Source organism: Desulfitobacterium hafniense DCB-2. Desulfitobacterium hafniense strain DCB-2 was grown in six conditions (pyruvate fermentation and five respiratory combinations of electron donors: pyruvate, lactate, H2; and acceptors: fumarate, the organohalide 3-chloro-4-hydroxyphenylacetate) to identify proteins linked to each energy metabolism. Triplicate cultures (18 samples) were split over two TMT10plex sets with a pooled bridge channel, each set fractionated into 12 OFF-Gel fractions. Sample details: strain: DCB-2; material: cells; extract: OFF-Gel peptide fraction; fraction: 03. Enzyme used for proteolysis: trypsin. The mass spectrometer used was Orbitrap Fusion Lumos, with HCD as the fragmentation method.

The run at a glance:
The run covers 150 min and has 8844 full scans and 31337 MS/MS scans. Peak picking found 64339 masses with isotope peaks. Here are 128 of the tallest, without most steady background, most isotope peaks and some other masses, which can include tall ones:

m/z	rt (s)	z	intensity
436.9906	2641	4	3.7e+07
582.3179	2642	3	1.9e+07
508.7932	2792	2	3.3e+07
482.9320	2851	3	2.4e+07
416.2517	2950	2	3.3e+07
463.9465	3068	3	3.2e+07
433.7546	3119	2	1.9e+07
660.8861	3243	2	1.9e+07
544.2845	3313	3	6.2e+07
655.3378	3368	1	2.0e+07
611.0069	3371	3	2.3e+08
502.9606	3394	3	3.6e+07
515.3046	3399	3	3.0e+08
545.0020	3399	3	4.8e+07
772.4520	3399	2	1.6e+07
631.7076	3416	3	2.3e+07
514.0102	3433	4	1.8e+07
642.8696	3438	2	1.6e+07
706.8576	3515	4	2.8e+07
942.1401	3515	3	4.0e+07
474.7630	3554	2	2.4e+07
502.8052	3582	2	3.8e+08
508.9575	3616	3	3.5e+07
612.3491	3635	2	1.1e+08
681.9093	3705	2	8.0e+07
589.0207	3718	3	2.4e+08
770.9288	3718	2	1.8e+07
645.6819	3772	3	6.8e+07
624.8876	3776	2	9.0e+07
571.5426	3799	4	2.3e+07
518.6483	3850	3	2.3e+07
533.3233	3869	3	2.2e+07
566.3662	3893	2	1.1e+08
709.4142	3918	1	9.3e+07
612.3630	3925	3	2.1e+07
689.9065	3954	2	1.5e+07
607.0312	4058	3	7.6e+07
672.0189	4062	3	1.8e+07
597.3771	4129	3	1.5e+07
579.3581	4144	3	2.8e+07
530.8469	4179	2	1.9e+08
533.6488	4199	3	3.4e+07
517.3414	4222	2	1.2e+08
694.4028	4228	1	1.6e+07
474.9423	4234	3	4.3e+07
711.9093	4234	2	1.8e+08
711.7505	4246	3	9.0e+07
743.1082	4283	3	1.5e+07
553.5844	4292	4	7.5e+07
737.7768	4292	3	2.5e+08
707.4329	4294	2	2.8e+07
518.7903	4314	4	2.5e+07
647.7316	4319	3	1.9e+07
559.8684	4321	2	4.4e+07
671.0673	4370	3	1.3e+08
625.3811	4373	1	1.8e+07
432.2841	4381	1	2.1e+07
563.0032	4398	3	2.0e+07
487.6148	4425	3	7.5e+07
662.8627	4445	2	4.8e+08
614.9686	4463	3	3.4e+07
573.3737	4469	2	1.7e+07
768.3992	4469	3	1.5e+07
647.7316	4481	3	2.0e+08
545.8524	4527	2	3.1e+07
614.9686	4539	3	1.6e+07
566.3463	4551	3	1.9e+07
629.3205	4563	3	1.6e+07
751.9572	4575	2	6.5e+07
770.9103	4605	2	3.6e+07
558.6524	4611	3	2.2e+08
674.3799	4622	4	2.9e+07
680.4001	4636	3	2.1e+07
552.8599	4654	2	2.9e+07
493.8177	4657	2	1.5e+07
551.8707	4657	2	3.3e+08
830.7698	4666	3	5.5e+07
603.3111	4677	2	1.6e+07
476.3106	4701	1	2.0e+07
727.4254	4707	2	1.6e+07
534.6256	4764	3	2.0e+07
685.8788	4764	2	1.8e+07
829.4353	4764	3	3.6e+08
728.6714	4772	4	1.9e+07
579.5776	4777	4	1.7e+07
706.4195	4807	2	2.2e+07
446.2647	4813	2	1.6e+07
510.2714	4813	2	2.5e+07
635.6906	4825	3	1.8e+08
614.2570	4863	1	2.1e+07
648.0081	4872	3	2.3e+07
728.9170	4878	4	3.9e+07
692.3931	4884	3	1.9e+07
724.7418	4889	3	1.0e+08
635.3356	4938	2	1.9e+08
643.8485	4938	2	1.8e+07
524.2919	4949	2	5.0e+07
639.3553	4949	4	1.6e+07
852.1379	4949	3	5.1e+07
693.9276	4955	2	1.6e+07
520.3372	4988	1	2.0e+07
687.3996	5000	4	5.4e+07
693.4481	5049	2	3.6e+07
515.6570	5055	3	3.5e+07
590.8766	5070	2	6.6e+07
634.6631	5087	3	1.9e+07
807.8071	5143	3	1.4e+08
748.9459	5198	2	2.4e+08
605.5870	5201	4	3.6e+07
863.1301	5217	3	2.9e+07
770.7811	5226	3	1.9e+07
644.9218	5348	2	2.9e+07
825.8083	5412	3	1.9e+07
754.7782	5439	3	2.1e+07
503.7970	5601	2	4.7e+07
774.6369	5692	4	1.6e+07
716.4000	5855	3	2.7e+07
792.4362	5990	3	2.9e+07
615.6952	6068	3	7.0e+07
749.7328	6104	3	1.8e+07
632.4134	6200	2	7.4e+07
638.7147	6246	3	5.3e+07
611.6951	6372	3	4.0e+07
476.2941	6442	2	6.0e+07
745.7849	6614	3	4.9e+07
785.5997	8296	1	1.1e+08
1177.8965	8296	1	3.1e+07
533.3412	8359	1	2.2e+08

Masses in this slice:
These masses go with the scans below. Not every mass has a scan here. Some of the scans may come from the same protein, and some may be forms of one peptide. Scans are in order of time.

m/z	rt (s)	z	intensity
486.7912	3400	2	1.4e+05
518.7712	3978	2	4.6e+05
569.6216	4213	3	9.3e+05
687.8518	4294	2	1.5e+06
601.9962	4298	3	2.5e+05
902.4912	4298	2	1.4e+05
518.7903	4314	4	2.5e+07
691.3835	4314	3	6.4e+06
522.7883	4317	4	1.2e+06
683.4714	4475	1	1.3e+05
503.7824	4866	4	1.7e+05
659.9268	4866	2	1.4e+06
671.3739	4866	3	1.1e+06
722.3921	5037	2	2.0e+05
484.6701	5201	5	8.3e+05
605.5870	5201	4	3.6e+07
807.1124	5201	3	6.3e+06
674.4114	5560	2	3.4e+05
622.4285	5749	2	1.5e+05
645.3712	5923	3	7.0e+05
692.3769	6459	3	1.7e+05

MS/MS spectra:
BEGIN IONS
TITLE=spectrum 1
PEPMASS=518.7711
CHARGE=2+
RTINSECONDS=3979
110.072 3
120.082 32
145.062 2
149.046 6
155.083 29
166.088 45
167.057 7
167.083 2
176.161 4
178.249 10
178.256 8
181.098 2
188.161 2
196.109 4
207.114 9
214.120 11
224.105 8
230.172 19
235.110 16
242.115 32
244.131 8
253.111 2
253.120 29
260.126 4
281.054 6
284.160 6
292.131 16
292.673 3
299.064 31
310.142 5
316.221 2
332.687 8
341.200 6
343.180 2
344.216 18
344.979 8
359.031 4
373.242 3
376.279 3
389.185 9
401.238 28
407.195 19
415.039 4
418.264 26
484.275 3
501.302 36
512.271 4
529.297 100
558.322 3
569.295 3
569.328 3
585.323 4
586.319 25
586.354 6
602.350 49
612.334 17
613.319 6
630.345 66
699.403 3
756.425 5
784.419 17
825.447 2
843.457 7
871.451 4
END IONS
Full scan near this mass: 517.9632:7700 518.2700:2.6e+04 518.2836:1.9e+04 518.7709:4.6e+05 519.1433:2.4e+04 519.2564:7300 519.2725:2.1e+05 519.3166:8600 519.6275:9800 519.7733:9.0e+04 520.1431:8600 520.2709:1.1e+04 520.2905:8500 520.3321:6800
Possible identities: {"(+229.16)-NGQTPGSF": "very high, 99%"}
From: Trigger factor domain protein (Dhaf_0732, B8FW10)
Annotation: 166.088 (y1 +F), 253.120 (y2 +S), 310.142 (y3 +G), 407.195 (y4 +P), 344.216 (b1 +(+229.16)-N), 401.238 (b2 +G), 529.297 (b3 +Q), 630.345 (b4 +T), 784.419 (b6 +PG), 871.451 (b7 +S), 235.110 (y2-H2O), 292.131 (y3-H2O), 389.185 (y4-H2O), 512.271 (b3-NH3), 612.334 (b4-H2O), 613.319 (b4-NH3), 316.221 (a1), 373.242 (a2), 501.302 (a3), 602.350 (a4), 756.425 (a6), 843.457 (a7), 145.062 (GS internal), 155.083 (PG internal), 224.105 (PGS-H2O internal), 242.115 (PGS internal), 120.082 (imm(F)), 230.172 (tag ion)

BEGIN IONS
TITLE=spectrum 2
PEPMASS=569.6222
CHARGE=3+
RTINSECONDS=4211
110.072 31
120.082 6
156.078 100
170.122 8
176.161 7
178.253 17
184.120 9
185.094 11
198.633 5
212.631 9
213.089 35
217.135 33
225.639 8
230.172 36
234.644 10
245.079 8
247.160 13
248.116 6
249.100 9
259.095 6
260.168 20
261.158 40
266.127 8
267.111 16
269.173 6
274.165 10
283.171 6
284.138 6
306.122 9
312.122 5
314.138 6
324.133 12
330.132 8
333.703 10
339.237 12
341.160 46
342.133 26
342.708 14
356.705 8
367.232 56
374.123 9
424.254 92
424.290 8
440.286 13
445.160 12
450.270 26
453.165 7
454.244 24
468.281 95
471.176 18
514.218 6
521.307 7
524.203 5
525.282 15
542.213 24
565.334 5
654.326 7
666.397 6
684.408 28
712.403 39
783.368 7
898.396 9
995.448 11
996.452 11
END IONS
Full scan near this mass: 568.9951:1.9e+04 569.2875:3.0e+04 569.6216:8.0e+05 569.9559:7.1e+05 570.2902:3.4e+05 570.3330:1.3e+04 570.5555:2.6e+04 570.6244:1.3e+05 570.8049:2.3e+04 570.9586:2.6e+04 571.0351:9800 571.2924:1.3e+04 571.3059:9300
Possible identities: {"(+229.16)-HTPFPDEEAIGQH": "very high, 99%"}
From: Trigger factor domain protein (Dhaf_0732, B8FW10)
Annotation: 156.078 (y1 +H), 284.138 (y2 +Q), 341.160 (y3 +G), 454.244 (y4 +I), 525.282 (y5 +A), 654.326 (y6 +E), 783.368 (y7 +E), 898.396 (y8 +D), 995.448 (y9 +P), 367.232 (b1 +(+229.16)-H), 184.120 (b1 2+), 468.281 (b2 +T), 234.644 (b2 2+), 565.334 (b3 +P), 283.171 (b3 2+), 712.403 (b4 +F), 356.705 (b4 2+), 266.127 (y2-H2O), 267.111 (y2-NH3), 324.133 (y3-NH3), 450.270 (b2-H2O), 225.639 (b2-H2O 2+), 274.165 (b3-H2O 2+), 339.237 (a1), 440.286 (a2), 684.408 (a4), 185.094 (PD-CO internal), 213.089 (PD internal), 245.079 (DE internal), 259.095 (EE internal), 312.122 (EEA-H2O internal), 330.132 (EEA internal), 342.133 (PDE internal), 374.123 (DEE internal), 445.160 (DEEA internal), 471.176 (PDEE internal), 542.213 (PDEEA internal), 110.072 (imm(H)), 120.082 (imm(F)), 230.172 (tag ion), 996.452 (y9 iso1)

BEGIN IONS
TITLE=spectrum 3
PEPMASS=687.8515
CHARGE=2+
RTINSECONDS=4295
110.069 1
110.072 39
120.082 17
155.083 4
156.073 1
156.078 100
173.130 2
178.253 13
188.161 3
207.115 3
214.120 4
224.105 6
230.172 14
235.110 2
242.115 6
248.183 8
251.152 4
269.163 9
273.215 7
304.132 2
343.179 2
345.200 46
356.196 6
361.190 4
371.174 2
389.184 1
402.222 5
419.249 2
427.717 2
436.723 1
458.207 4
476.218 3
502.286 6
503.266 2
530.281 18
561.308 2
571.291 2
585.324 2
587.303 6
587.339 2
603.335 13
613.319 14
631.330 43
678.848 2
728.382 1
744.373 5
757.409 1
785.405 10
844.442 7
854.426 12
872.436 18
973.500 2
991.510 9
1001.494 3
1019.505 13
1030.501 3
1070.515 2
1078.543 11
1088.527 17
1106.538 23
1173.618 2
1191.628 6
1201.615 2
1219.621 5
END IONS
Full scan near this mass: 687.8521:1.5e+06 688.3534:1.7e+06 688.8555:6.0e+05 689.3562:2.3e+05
Possible identities: {"(+229.16)-N(+0.98)GQTPGSFSIH": "very high, 99%"}
From: Trigger factor domain protein (Dhaf_0732, B8FW10)
Annotation: 156.078 (y1 +H), 269.163 (y2 +I), 356.196 (y3 +S), 503.266 (y4 +F), 744.373 (y7 +PGS), 1030.501 (y10 +GQT), 345.200 (b1 +(+229.16)-N(+0.98)), 402.222 (b2 +G), 530.281 (b3 +Q), 631.330 (b4 +T), 728.382 (b5 +P), 785.405 (b6 +G), 872.436 (b7 +S), 1019.505 (b8 +F), 1106.538 (b9 +S), 1219.621 (b10 +I), 251.152 (y2-H2O), 613.319 (b4-H2O), 854.426 (b7-H2O), 1001.494 (b8-H2O), 1088.527 (b9-H2O), 1201.615 (b10-H2O), 502.286 (a3), 603.335 (a4), 757.409 (a6), 844.442 (a7), 991.510 (a8), 1078.543 (a9), 1191.628 (a10), 678.848 (prec-H2O 2+), 155.083 (PG internal), 207.115 (SF-CO internal), 224.105 (PGS-H2O internal), 235.110 (SF internal), 242.115 (PGS internal), 389.184 (PGSF internal), 476.218 (PGSFS internal), 110.072 (imm(H)), 120.082 (imm(F)), 230.172 (tag ion)

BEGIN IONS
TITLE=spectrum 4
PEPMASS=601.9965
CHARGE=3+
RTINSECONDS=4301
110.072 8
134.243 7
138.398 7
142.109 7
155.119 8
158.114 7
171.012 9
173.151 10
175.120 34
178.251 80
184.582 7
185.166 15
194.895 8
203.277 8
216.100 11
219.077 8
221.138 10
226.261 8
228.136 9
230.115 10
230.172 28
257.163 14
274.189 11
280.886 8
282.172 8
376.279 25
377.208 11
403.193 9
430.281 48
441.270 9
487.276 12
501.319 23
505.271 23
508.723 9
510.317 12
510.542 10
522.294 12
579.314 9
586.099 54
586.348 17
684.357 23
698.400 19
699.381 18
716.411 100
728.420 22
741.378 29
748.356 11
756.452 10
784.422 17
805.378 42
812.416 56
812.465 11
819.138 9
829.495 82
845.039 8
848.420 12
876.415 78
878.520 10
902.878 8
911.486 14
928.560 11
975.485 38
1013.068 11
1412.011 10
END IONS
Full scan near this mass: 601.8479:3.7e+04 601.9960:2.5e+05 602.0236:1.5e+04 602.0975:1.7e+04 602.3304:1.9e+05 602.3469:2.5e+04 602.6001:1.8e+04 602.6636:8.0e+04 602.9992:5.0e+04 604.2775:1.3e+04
Possible identities: {"(+229.16)-M(+15.99)QQDGAVINTAGVVR": "very high, 99%"}
From: Methyl-accepting chemotaxis sensory transducer (Dhaf_0283, B8G0T2)
Annotation: 175.120 (y1 +R), 274.189 (y2 +V), 430.281 (y4 +GV), 501.319 (y5 +A), 716.411 (y7 +NT), 829.495 (y8 +I), 928.560 (y9 +V), 377.208 (b1 +(+229.16)-M(+15.99)), 505.271 (b2 +Q), 748.356 (b4 +QD), 805.378 (b5 +G), 876.415 (b6 +A), 975.485 (b7 +V), 257.163 (y2-NH3), 698.400 (y7-H2O), 699.381 (y7-NH3), 812.465 (y8-NH3), 441.270 (b2-CH4SO), 684.357 (b4-CH4SO), 741.378 (b5-CH4SO), 812.416 (b6-CH4SO), 911.486 (b7-CH4SO), 848.420 (a6), 216.100 (NT internal), 228.136 (IN internal), 230.115 (TAG internal), 230.172 (tag ion)

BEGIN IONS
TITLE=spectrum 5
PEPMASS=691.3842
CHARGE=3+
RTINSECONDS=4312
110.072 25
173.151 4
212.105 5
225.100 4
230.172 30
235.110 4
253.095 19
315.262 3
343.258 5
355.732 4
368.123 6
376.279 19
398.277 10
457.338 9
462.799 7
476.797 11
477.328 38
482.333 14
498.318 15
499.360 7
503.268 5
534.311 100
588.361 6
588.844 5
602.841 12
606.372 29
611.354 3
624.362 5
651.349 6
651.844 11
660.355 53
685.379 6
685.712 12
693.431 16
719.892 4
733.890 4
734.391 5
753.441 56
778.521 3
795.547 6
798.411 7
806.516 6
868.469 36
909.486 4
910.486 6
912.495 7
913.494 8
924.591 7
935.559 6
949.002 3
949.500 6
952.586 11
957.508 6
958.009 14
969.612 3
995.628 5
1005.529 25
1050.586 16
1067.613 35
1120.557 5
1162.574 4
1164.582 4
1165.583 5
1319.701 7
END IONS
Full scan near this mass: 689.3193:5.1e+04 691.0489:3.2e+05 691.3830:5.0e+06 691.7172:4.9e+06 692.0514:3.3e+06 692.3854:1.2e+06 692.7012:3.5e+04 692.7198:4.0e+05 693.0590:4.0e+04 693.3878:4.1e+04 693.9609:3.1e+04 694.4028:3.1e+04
Possible identities: {"(+229.16)-LRPNIEDHDFETK(+229.16)": "very high, 99%"}
From: Translation initiation factor IF-3 (infC, B8FZK0)
Annotation: 376.279 (y1 +K(+229.16)), 477.328 (y2 +T), 606.372 (y3 +E), 753.441 (y4 +F), 868.469 (y5 +D), 1005.529 (y6 +H), 503.268 (y6 2+), 1120.557 (y7 +D), 343.258 (b1 +(+229.16)-L), 499.360 (b2 +R), 355.732 (b4 2+ +PN), 952.586 (b6 +IE), 476.797 (b6 2+), 1067.613 (b7 +D), 534.311 (b7 2+), 602.841 (b8 2+ +H), 1319.701 (b9 +D), 660.355 (b9 2+), 733.890 (b10 2+ +F), 798.411 (b11 2+ +E), 588.361 (y3-H2O), 482.333 (b2-NH3), 693.431 (b4-NH3), 806.516 (b5-NH3), 935.559 (b6-NH3), 1050.586 (b7-NH3), 651.349 (b9-H2O 2+), 651.844 (b9-NH3 2+), 315.262 (a1), 924.591 (a6), 685.379 (prec-H2O 3+), 685.712 (prec-NH3 3+), 212.105 (PN internal), 225.100 (DH-CO internal), 253.095 (DH internal), 368.123 (DHD internal), 110.072 (imm(H)), 230.172 (tag ion), 734.391 (b10 2+ iso1)

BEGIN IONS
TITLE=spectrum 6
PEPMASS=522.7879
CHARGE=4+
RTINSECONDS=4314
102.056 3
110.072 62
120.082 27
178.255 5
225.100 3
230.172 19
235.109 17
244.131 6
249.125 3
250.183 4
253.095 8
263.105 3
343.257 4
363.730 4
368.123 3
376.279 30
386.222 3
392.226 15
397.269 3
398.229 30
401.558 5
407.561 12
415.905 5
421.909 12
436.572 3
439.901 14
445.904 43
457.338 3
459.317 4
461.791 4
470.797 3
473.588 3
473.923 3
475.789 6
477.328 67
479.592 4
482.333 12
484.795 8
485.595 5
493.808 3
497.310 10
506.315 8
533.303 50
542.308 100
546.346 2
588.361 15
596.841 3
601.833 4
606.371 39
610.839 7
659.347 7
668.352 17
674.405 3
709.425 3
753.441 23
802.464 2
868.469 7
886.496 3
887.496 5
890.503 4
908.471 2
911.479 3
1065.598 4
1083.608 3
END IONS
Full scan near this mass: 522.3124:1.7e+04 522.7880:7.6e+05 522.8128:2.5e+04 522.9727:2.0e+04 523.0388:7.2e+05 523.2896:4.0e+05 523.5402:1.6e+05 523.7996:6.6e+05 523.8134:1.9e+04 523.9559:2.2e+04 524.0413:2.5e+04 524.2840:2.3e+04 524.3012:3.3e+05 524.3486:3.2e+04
Against scan 5, this peptide measures about 15.99 Da heavier. Shared peaks include scan 5's b1, y1, y2, y3, y4 and y5. Shifted by that mass, divided by the ion's charge: scan 5's b4 2+ to 363.730, b6 2+ to 484.795, b7 to 1083.608, b7 2+ to 542.308, b8 2+ to 610.839.
Possible identities: {"(+229.16)-LRP(+15.99)NIEDHDFETK(+229.16)": "moderate, 75%", "something else": "very low, 25%"}
From: Translation initiation factor IF-3 (infC, B8FZK0), if the peptide is right
Annotation: 376.279 (y1 +K(+229.16)), 477.328 (y2 +T), 606.371 (y3 +E), 753.441 (y4 +F), 868.469 (y5 +D), 343.257 (b1 +(+229.16)-L), 250.183 (b2 2+ +R), 363.730 (b4 2+ +P(+15.99)N), 484.795 (b6 2+ +IE), 1083.608 (b7 +D), 542.308 (b7 2+), 610.839 (b8 2+ +H), 407.561 (b8 3+), 668.352 (b9 2+ +D), 445.904 (b9 3+), 459.317 (y2-H2O), 588.361 (y3-H2O), 482.333 (b2-NH3), 709.425 (b4-NH3), 475.789 (b6-H2O 2+), 1065.598 (b7-H2O), 533.303 (b7-H2O 2+), 601.833 (b8-H2O 2+), 659.347 (b9-H2O 2+), 225.100 (DH-CO internal), 235.109 (DF-CO internal), 253.095 (DH internal), 263.105 (DF internal), 368.123 (DHD internal), 102.056 (imm(E)), 110.072 (imm(H)), 120.082 (imm(F)), 230.172 (tag ion)

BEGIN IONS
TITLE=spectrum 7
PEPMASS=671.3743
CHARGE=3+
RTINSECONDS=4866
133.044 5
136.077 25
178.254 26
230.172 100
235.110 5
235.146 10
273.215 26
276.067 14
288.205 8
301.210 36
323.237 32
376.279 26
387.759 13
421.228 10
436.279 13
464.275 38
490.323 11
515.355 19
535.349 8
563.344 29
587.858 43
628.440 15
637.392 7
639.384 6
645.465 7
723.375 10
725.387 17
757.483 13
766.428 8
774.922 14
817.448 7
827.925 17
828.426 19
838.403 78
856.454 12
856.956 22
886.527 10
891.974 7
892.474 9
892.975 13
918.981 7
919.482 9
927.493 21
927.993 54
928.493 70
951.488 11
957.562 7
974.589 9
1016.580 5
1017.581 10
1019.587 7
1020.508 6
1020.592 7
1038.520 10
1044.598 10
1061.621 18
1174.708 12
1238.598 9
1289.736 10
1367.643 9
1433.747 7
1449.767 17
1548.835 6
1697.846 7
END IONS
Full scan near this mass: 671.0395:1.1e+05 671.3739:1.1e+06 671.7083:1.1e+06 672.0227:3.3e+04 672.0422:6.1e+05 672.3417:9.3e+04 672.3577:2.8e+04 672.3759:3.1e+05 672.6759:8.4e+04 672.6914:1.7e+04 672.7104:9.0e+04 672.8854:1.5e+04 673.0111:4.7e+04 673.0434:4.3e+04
Possible identities: {"(+229.16)-AYVC(+57.02)DLSAEEIRK(+229.16)": "very high, 99%"}
From: Glutamine--tRNA ligase (glnS, B8G0E0)
Annotation: 376.279 (y1 +K(+229.16)), 645.465 (y3 +IR), 323.237 (y3 2+), 387.759 (y4 2+ +E), 974.589 (y6 +AE), 1061.621 (y7 +S), 1174.708 (y8 +L), 587.858 (y8 2+), 1289.736 (y9 +D), 1449.767 (y10 +C(+57.02)), 725.387 (y10 2+), 1548.835 (y11 +V), 774.922 (y11 2+), 856.454 (y12 2+ +Y), 301.210 (b1 +(+229.16)-A), 464.275 (b2 +Y), 563.344 (b3 +V), 723.375 (b4 +C(+57.02)), 838.403 (b5 +D), 951.488 (b6 +L), 1038.520 (b7 +S), 1238.598 (b9 +AE), 1367.643 (b10 +E), 515.355 (y2-NH3), 628.440 (y3-NH3), 757.483 (y4-NH3), 886.527 (y5-NH3), 957.562 (y6-NH3), 1044.598 (y7-NH3), 1020.508 (b7-H2O), 273.215 (a1), 436.279 (a2), 535.349 (a3), 276.067 (C(+57.02)D internal), 133.044 (imm(C(cam))), 136.077 (imm(Y)), 230.172 (tag ion), 856.956 (y12 2+ iso1)

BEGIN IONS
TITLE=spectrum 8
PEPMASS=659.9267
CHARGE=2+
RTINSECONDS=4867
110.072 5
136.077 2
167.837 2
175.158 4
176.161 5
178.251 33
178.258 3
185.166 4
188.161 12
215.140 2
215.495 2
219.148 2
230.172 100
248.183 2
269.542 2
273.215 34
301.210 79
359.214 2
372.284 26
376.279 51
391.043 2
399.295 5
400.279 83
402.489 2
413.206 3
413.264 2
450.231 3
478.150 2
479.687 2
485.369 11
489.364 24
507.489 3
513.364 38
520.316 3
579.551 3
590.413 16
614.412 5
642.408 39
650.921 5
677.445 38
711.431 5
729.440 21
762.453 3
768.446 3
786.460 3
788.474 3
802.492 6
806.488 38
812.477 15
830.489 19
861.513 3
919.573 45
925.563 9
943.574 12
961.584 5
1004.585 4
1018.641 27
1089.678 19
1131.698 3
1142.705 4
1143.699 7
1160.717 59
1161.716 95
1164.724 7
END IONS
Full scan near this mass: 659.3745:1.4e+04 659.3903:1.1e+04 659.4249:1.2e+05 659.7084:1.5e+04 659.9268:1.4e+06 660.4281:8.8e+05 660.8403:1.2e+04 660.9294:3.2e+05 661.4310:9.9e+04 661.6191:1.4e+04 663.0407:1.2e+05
Possible identities: {"(+229.16)-AVIESTLK(+229.16)": "very high, 99%"}
From: Trigger factor domain protein (Dhaf_0732, B8FW10)
Annotation: 376.279 (y1 +K(+229.16)), 489.364 (y2 +L), 590.413 (y3 +T), 677.445 (y4 +S), 806.488 (y5 +E), 919.573 (y6 +I), 1018.641 (y7 +V), 301.210 (b1 +(+229.16)-A), 400.279 (b2 +V), 513.364 (b3 +I), 642.408 (b4 +E), 729.440 (b5 +S), 830.489 (b6 +T), 943.574 (b7 +L), 788.474 (y5-H2O), 711.431 (b5-H2O), 812.477 (b6-H2O), 925.563 (b7-H2O), 273.215 (a1), 372.284 (a2), 485.369 (a3), 614.412 (a4), 802.492 (a6), 650.921 (prec-H2O 2+), 215.140 (TL internal), 230.172 (tag ion)

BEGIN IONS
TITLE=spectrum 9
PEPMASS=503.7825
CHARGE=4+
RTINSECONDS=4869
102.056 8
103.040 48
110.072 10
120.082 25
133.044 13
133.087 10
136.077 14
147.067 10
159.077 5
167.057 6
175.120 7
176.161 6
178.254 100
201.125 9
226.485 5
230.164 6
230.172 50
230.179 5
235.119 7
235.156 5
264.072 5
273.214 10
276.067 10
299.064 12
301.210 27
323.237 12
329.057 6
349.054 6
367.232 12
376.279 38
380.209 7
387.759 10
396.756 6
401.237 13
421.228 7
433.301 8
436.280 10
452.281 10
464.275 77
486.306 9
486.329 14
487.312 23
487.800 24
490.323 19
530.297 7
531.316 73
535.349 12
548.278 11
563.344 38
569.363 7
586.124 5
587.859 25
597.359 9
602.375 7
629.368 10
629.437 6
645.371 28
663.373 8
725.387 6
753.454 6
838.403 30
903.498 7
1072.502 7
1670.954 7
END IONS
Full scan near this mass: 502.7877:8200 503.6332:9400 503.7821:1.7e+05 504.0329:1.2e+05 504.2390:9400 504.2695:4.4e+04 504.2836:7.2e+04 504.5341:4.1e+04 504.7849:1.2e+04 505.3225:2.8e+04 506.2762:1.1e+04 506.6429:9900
The same neutral mass as scan 7, in a different charge state and at about the same time. Shared peaks include scan 7's b2, b3, b5, y1, y3 2+, y4 2+, y8 2+ and y10 2+.
Possible identities: {"(+229.16)-AYVC(+57.02)DLSAEEIRK(+229.16)": "very high, 99%"}
From: Glutamine--tRNA ligase (glnS, B8G0E0)
Annotation: 376.279 (y1 +K(+229.16)), 323.237 (y3 2+ +IR), 387.759 (y4 2+ +E), 452.281 (y5 2+ +E), 487.800 (y6 2+ +A), 531.316 (y7 2+ +S), 587.859 (y8 2+ +L), 645.371 (y9 2+ +D), 725.387 (y10 2+ +C(+57.02)), 301.210 (b1 +(+229.16)-A), 464.275 (b2 +Y), 563.344 (b3 +V), 838.403 (b5 +C(+57.02)D), 273.214 (a1), 436.280 (a2), 535.349 (a3), 159.077 (SA internal), 201.125 (LS internal), 276.067 (C(+57.02)D internal), 102.056 (imm(E)), 133.044 (imm(C(cam))), 136.077 (imm(Y)), 230.172 (tag ion)

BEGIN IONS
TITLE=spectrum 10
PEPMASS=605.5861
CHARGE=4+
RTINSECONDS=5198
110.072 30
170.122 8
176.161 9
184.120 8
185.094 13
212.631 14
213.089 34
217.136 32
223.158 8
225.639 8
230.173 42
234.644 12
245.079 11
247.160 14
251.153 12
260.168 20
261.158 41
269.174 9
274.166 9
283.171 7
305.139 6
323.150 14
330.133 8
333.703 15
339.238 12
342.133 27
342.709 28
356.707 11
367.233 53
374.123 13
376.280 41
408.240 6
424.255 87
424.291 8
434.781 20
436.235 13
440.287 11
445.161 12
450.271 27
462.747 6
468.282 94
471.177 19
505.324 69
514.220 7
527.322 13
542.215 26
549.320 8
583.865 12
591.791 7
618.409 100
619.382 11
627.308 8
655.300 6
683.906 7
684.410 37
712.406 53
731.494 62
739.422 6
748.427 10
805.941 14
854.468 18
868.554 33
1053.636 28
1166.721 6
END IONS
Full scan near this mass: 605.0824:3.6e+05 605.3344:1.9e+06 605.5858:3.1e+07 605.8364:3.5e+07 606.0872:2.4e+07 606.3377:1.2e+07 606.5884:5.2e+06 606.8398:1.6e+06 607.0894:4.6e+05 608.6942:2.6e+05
Compared with scan 2, the neutral mass is about 712.47 Da heavier. The peaks in common include scan 2's b1, b1 2+, b2, b2 2+, b3 2+, b4 and b4 2+. Shifted by that mass: that scan's y1 to 868.554 (y5 here), y3 to 1053.636 (y7 here), y4 to 1166.721 (y8 here).
Possible identities: {"(+229.16)-HTPFPDEEAIGQHLIEK(+229.16)": "very high, 99%"}
From: Trigger factor domain protein (Dhaf_0732, B8FW10)
Annotation: 376.280 (y1 +K(+229.16)), 505.324 (y2 +E), 618.409 (y3 +I), 731.494 (y4 +L), 868.554 (y5 +H), 434.781 (y5 2+), 1053.636 (y7 +GQ), 527.322 (y7 2+), 1166.721 (y8 +I), 583.865 (y8 2+), 619.382 (y9 2+ +A), 683.906 (y10 2+ +E), 748.427 (y11 2+ +E), 805.941 (y12 2+ +D), 854.468 (y13 2+ +P), 367.233 (b1 +(+229.16)-H), 184.120 (b1 2+), 468.282 (b2 +T), 234.644 (b2 2+), 283.171 (b3 2+ +P), 712.406 (b4 +F), 356.707 (b4 2+), 462.747 (b6 2+ +PD), 591.791 (b8 2+ +EE), 627.308 (b9 2+ +A), 739.422 (y11-H2O 2+), 450.271 (b2-H2O), 225.639 (b2-H2O 2+), 274.166 (b3-H2O 2+), 339.238 (a1), 440.287 (a2), 684.410 (a4), 185.094 (PD-CO internal), 213.089 (PD internal), 223.158 (HL-CO internal), 245.079 (DE internal), 251.153 (HL internal), 323.150 (GQH internal), 330.133 (EEA internal), 342.133 (PDE internal), 374.123 (DEE internal), 436.235 (IGQH internal), 445.161 (DEEA internal), 471.177 (PDEE internal), 542.215 (PDEEA internal), 655.300 (PDEEAI internal), 110.072 (imm(H)), 230.173 (tag ion)

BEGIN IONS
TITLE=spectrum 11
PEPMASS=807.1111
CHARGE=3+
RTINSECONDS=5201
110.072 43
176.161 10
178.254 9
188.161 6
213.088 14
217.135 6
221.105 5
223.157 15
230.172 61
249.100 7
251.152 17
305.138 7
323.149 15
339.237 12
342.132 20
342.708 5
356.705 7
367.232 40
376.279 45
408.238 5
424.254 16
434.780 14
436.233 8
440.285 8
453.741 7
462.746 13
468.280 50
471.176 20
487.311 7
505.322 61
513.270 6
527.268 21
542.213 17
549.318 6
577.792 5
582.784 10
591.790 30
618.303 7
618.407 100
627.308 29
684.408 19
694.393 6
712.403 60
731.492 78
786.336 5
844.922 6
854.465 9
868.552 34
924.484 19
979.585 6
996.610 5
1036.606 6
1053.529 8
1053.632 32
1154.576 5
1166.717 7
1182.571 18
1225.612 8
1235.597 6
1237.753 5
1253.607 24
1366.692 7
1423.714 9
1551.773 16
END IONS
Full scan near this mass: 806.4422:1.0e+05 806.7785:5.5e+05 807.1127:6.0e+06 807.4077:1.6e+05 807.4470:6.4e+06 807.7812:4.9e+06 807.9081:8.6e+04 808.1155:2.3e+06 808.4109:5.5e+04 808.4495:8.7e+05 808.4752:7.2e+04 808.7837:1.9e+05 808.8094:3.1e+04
The same neutral mass as scan 10, at another charge and at about the same time. Shared peaks include scan 10's y2, y3, y4, y5, y5 2+, y7, y8 and y13 2+.
Possible identities: {"(+229.16)-HTPFPDEEAIGQHLIEK(+229.16)": "very high, 99%"}
From: Trigger factor domain protein (Dhaf_0732, B8FW10)
Annotation: 376.279 (y1 +K(+229.16)), 505.322 (y2 +E), 618.407 (y3 +I), 731.492 (y4 +L), 868.552 (y5 +H), 434.780 (y5 2+), 996.610 (y6 +Q), 1053.632 (y7 +G), 1166.717 (y8 +I), 1237.753 (y9 +A), 854.465 (y13 2+), 367.232 (b1 +(+229.16)-H), 468.280 (b2 +T), 712.403 (b4 +PF), 356.705 (b4 2+), 924.484 (b6 +PD), 462.746 (b6 2+), 1053.529 (b7 +E), 527.268 (b7 2+), 1182.571 (b8 +E), 591.790 (b8 2+), 1253.607 (b9 +A), 627.308 (b9 2+), 1366.692 (b10 +I), 1423.714 (b11 +G), 1551.773 (b12 +Q), 844.922 (b13 2+ +H), 487.311 (y2-H2O), 979.585 (y6-NH3), 1036.606 (y7-NH3), 694.393 (b4-H2O), 453.741 (b6-H2O 2+), 582.784 (b8-H2O 2+), 1235.597 (b9-H2O), 618.303 (b9-H2O 2+), 339.237 (a1), 440.285 (a2), 684.408 (a4), 1154.576 (a8), 1225.612 (a9), 213.088 (PD internal), 223.157 (HL-CO internal), 251.152 (HL internal), 323.149 (GQH internal), 342.132 (PDE internal), 436.233 (IGQH internal), 471.176 (PDEE internal), 542.213 (PDEEA internal), 110.072 (imm(H)), 230.172 (tag ion)

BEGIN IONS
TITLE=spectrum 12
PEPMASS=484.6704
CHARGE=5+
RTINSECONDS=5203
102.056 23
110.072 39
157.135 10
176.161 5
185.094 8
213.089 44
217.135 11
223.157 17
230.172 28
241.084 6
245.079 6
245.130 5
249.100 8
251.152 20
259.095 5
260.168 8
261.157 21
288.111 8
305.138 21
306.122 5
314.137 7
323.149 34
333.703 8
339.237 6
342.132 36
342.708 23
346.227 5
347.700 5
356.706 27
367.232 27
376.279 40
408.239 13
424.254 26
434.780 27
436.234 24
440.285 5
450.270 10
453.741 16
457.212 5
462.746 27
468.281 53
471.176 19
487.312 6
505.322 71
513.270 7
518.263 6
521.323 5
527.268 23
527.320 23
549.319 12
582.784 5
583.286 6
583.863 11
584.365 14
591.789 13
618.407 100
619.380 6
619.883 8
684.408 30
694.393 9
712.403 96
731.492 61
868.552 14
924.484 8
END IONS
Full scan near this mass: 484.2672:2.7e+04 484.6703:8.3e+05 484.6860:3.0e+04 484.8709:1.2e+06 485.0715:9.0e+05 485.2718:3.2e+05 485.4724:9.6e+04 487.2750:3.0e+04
The same neutral mass as scan 10, at another charge and at about the same time. The peaks in common include that scan's y2, y3, y4, y5, y5 2+, y7 2+, y8 2+ and y9 2+.
Possible identities: {"(+229.16)-HTPFPDEEAIGQHLIEK(+229.16)": "very high, 99%"}
From: Trigger factor domain protein (Dhaf_0732, B8FW10)
Annotation: 376.279 (y1 +K(+229.16)), 505.322 (y2 +E), 618.407 (y3 +I), 731.492 (y4 +L), 868.552 (y5 +H), 434.780 (y5 2+), 527.320 (y7 2+ +GQ), 583.863 (y8 2+ +I), 619.380 (y9 2+ +A), 367.232 (b1 +(+229.16)-H), 468.281 (b2 +T), 712.403 (b4 +PF), 356.706 (b4 2+), 924.484 (b6 +PD), 462.746 (b6 2+), 527.268 (b7 2+ +E), 591.789 (b8 2+ +E), 487.312 (y2-H2O), 450.270 (b2-H2O), 694.393 (b4-H2O), 347.700 (b4-H2O 2+), 453.741 (b6-H2O 2+), 518.263 (b7-H2O 2+), 582.784 (b8-H2O 2+), 339.237 (a1), 440.285 (a2), 684.408 (a4), 185.094 (PD-CO internal), 213.089 (PD internal), 217.135 (PF-CO internal), 223.157 (HL-CO internal), 241.084 (EE-H2O internal), 245.079 (DE internal), 245.130 (PF internal), 251.152 (HL internal), 259.095 (EE internal), 323.149 (GQH internal), 342.132 (PDE internal), 436.234 (IGQH internal), 457.212 (PFPD internal), 471.176 (PDEE internal), 102.056 (imm(E)), 110.072 (imm(H)), 230.172 (tag ion), 583.286 (b8-H2O 2+ iso1), 584.365 (y8 2+ iso1), 619.883 (y9 2+ iso1)

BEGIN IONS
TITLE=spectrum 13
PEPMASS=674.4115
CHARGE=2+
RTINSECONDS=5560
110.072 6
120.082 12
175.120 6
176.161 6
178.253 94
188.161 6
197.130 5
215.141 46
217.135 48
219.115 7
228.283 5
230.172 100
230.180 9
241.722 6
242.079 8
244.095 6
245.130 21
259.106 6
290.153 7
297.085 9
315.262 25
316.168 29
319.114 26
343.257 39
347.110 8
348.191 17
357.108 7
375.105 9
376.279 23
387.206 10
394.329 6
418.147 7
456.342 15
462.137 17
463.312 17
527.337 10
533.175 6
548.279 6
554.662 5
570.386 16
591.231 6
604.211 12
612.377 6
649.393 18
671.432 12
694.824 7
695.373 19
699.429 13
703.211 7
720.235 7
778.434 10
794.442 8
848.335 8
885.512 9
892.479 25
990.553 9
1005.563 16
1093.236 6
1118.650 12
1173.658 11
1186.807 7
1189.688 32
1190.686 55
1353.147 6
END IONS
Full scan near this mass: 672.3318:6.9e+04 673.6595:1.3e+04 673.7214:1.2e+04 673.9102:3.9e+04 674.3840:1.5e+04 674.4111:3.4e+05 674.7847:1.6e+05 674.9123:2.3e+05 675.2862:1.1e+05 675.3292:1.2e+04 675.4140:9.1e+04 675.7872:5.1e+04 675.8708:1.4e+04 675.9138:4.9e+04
Possible identities: {"(+229.16)-LLNEWSK(+229.16)": "very high, 99%"}
From: Trigger factor domain protein (Dhaf_0732, B8FW10)
Annotation: 376.279 (y1 +K(+229.16)), 463.312 (y2 +S), 649.393 (y3 +W), 778.434 (y4 +E), 892.479 (y5 +N), 1005.563 (y6 +L), 343.257 (b1 +(+229.16)-L), 456.342 (b2 +L), 570.386 (b3 +N), 699.429 (b4 +E), 885.512 (b5 +W), 315.262 (a1), 671.432 (a4), 230.172 (tag ion)

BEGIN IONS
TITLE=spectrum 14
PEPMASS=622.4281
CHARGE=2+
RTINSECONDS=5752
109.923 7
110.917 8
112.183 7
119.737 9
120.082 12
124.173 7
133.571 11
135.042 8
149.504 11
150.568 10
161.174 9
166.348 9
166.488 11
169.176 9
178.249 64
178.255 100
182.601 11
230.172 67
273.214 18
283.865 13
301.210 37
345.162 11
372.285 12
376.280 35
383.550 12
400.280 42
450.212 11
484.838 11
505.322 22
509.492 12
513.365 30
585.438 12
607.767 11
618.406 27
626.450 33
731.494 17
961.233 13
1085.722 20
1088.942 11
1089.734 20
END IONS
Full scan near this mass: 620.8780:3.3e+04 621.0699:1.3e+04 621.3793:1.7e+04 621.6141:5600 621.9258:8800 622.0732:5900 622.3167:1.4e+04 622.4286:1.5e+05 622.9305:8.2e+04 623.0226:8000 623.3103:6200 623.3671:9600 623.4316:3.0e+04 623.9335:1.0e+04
Possible identities: {"(+229.16)-AVLLIEK(+229.16)": "very high, 99%"}
From: Glutamine--tRNA ligase (glnS, B8G0E0)
Annotation: 376.280 (y1 +K(+229.16)), 505.322 (y2 +E), 618.406 (y3 +I), 731.494 (y4 +L), 301.210 (b1 +(+229.16)-A), 400.280 (b2 +V), 513.365 (b3 +L), 626.450 (b4 +L), 273.214 (a1), 372.285 (a2), 230.172 (tag ion)

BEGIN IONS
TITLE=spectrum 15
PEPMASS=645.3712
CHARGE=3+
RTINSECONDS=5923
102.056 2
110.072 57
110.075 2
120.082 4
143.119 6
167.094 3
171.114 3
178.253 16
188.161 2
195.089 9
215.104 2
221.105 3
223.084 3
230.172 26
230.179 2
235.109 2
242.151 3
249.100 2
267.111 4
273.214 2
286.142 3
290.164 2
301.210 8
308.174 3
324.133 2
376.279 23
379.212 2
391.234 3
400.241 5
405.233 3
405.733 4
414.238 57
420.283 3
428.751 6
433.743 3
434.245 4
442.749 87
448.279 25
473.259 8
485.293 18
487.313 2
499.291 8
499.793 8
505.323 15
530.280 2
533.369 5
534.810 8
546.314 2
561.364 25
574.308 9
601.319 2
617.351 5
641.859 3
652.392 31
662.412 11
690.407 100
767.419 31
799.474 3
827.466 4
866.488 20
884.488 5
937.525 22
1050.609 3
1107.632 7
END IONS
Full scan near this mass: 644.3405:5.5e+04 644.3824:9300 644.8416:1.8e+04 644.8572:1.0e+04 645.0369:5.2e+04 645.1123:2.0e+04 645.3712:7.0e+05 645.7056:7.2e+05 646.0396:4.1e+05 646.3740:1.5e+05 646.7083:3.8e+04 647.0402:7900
Possible identities: {"(+229.16)-AFLEHGIAVDFEK(+229.16)": "very high, 99%"}
From: Uncharacterized protein (Dhaf_0102, B8FY66)
Annotation: 376.279 (y1 +K(+229.16)), 505.323 (y2 +E), 652.392 (y3 +F), 767.419 (y4 +D), 866.488 (y5 +V), 937.525 (y6 +A), 1050.609 (y7 +I), 1107.632 (y8 +G), 301.210 (b1 +(+229.16)-A), 448.279 (b2 +F), 561.364 (b3 +L), 690.407 (b4 +E), 827.466 (b5 +H), 414.238 (b5 2+), 884.488 (b6 +G), 442.749 (b6 2+), 499.291 (b7 2+ +I), 534.810 (b8 2+ +A), 641.859 (b10 2+ +VD), 487.313 (y2-H2O), 405.233 (b5-H2O 2+), 273.214 (a1), 420.283 (a2), 533.369 (a3), 662.412 (a4), 799.474 (a5), 143.119 (GI-CO internal), 167.094 (HG-CO internal), 171.114 (GI internal), 195.089 (HG internal), 215.104 (VD internal), 242.151 (GIA internal), 249.100 (EH-H2O internal), 267.111 (EH internal), 286.142 (AVD internal), 308.174 (HGI internal), 324.133 (EHG internal), 379.212 (HGIA internal), 102.056 (imm(E)), 110.072 (imm(H)), 120.082 (imm(F)), 230.172 (tag ion), 499.793 (b7 2+ iso1)

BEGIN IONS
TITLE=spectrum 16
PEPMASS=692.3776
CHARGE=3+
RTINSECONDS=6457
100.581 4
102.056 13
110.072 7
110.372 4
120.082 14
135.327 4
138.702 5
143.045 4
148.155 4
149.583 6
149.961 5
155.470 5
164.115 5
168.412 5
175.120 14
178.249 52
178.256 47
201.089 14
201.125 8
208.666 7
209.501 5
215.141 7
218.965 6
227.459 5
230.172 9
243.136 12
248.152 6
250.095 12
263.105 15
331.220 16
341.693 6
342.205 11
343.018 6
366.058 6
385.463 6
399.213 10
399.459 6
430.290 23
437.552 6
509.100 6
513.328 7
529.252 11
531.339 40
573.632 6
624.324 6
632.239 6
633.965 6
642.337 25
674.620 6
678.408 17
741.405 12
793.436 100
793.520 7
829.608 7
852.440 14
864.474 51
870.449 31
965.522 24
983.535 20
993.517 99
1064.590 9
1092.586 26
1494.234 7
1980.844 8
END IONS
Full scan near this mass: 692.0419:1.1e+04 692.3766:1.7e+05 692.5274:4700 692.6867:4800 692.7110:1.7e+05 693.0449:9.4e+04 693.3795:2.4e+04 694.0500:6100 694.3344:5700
Possible identities: {"(+229.16)-TVTFDAEVLEVINH(+15.99)SR": "low, 45%", "something else": "low, 55%"}
From: Trigger factor domain protein (Dhaf_0732, B8FW10), if the peptide is right
Annotation: 175.120 (y1 +R), 529.252 (y4 +NH(+15.99)S), 642.337 (y5 +I), 741.405 (y6 +V), 870.449 (y7 +E), 983.535 (y8 +L), 331.220 (b1 +(+229.16)-T), 430.290 (b2 +V), 531.339 (b3 +T), 678.408 (b4 +F), 793.436 (b5 +D), 864.474 (b6 +A), 993.517 (b7 +E), 1092.586 (b8 +V), 624.324 (y5-H2O), 852.440 (y7-H2O), 965.522 (y8-H2O), 1064.590 (y9-H2O), 513.328 (b3-H2O), 201.089 (AE internal), 201.125 (VT internal), 215.141 (LE-CO internal), 243.136 (LE internal), 263.105 (FD internal), 342.205 (EVL internal), 102.056 (imm(E)), 110.072 (imm(H)), 120.082 (imm(F)), 230.172 (tag ion)

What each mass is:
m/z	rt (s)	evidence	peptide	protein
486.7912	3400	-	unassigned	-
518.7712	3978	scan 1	(+229.16)-NGQTPGSF	Trigger factor domain protein (B8FW10)
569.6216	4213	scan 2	(+229.16)-HTPFPDEEAIGQH	Trigger factor domain protein (B8FW10)
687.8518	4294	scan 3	(+229.16)-N(+0.98)GQTPGSFSIH	Trigger factor domain protein (B8FW10)
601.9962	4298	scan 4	(+229.16)-M(+15.99)QQDGAVINTAGVVR	Methyl-accepting chemotaxis sensory transducer (B8G0T2)
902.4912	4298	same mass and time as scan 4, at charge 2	(+229.16)-M(+15.99)QQDGAVINTAGVVR	Methyl-accepting chemotaxis sensory transducer (B8G0T2)
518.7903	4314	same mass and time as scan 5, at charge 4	(+229.16)-LRPNIEDHDFETK(+229.16)	infC
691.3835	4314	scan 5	(+229.16)-LRPNIEDHDFETK(+229.16)	infC
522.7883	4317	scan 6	(+229.16)-LRP(+15.99)NIEDHDFETK(+229.16) (uncertain)	infC, if the peptide is right
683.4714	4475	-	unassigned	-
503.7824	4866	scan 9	(+229.16)-AYVC(+57.02)DLSAEEIRK(+229.16)	glnS
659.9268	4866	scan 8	(+229.16)-AVIESTLK(+229.16)	Trigger factor domain protein (B8FW10)
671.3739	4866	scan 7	(+229.16)-AYVC(+57.02)DLSAEEIRK(+229.16)	glnS
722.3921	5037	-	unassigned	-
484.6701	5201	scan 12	(+229.16)-HTPFPDEEAIGQHLIEK(+229.16)	Trigger factor domain protein (B8FW10)
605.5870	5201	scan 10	(+229.16)-HTPFPDEEAIGQHLIEK(+229.16)	Trigger factor domain protein (B8FW10)
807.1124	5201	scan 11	(+229.16)-HTPFPDEEAIGQHLIEK(+229.16)	Trigger factor domain protein (B8FW10)
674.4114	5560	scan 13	(+229.16)-LLNEWSK(+229.16)	Trigger factor domain protein (B8FW10)
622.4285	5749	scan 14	(+229.16)-AVLLIEK(+229.16)	glnS
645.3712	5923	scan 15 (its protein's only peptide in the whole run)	(+229.16)-AFLEHGIAVDFEK(+229.16)	Uncharacterized protein (B8FY66) (rests on one peptide)
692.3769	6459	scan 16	(+229.16)-TVTFDAEVLEVINH(+15.99)SR (only a guess)	Trigger factor domain protein (B8FW10), if the peptide is right

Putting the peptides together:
- Scans 1, 2, 3, 8, 10, 11, 12 and 13: 6 peptides of Trigger factor domain protein (Dhaf_0732, B8FW10). These scans cover residues 28-42, 272-288 and 301-311 of its 311 residues. Scan 16 may belong here too.
- Scans 7, 9 and 14: 2 peptides of Glutamine--tRNA ligase (glnS, B8G0E0). These scans cover residues 109-115 and 118-130 of its 540 residues.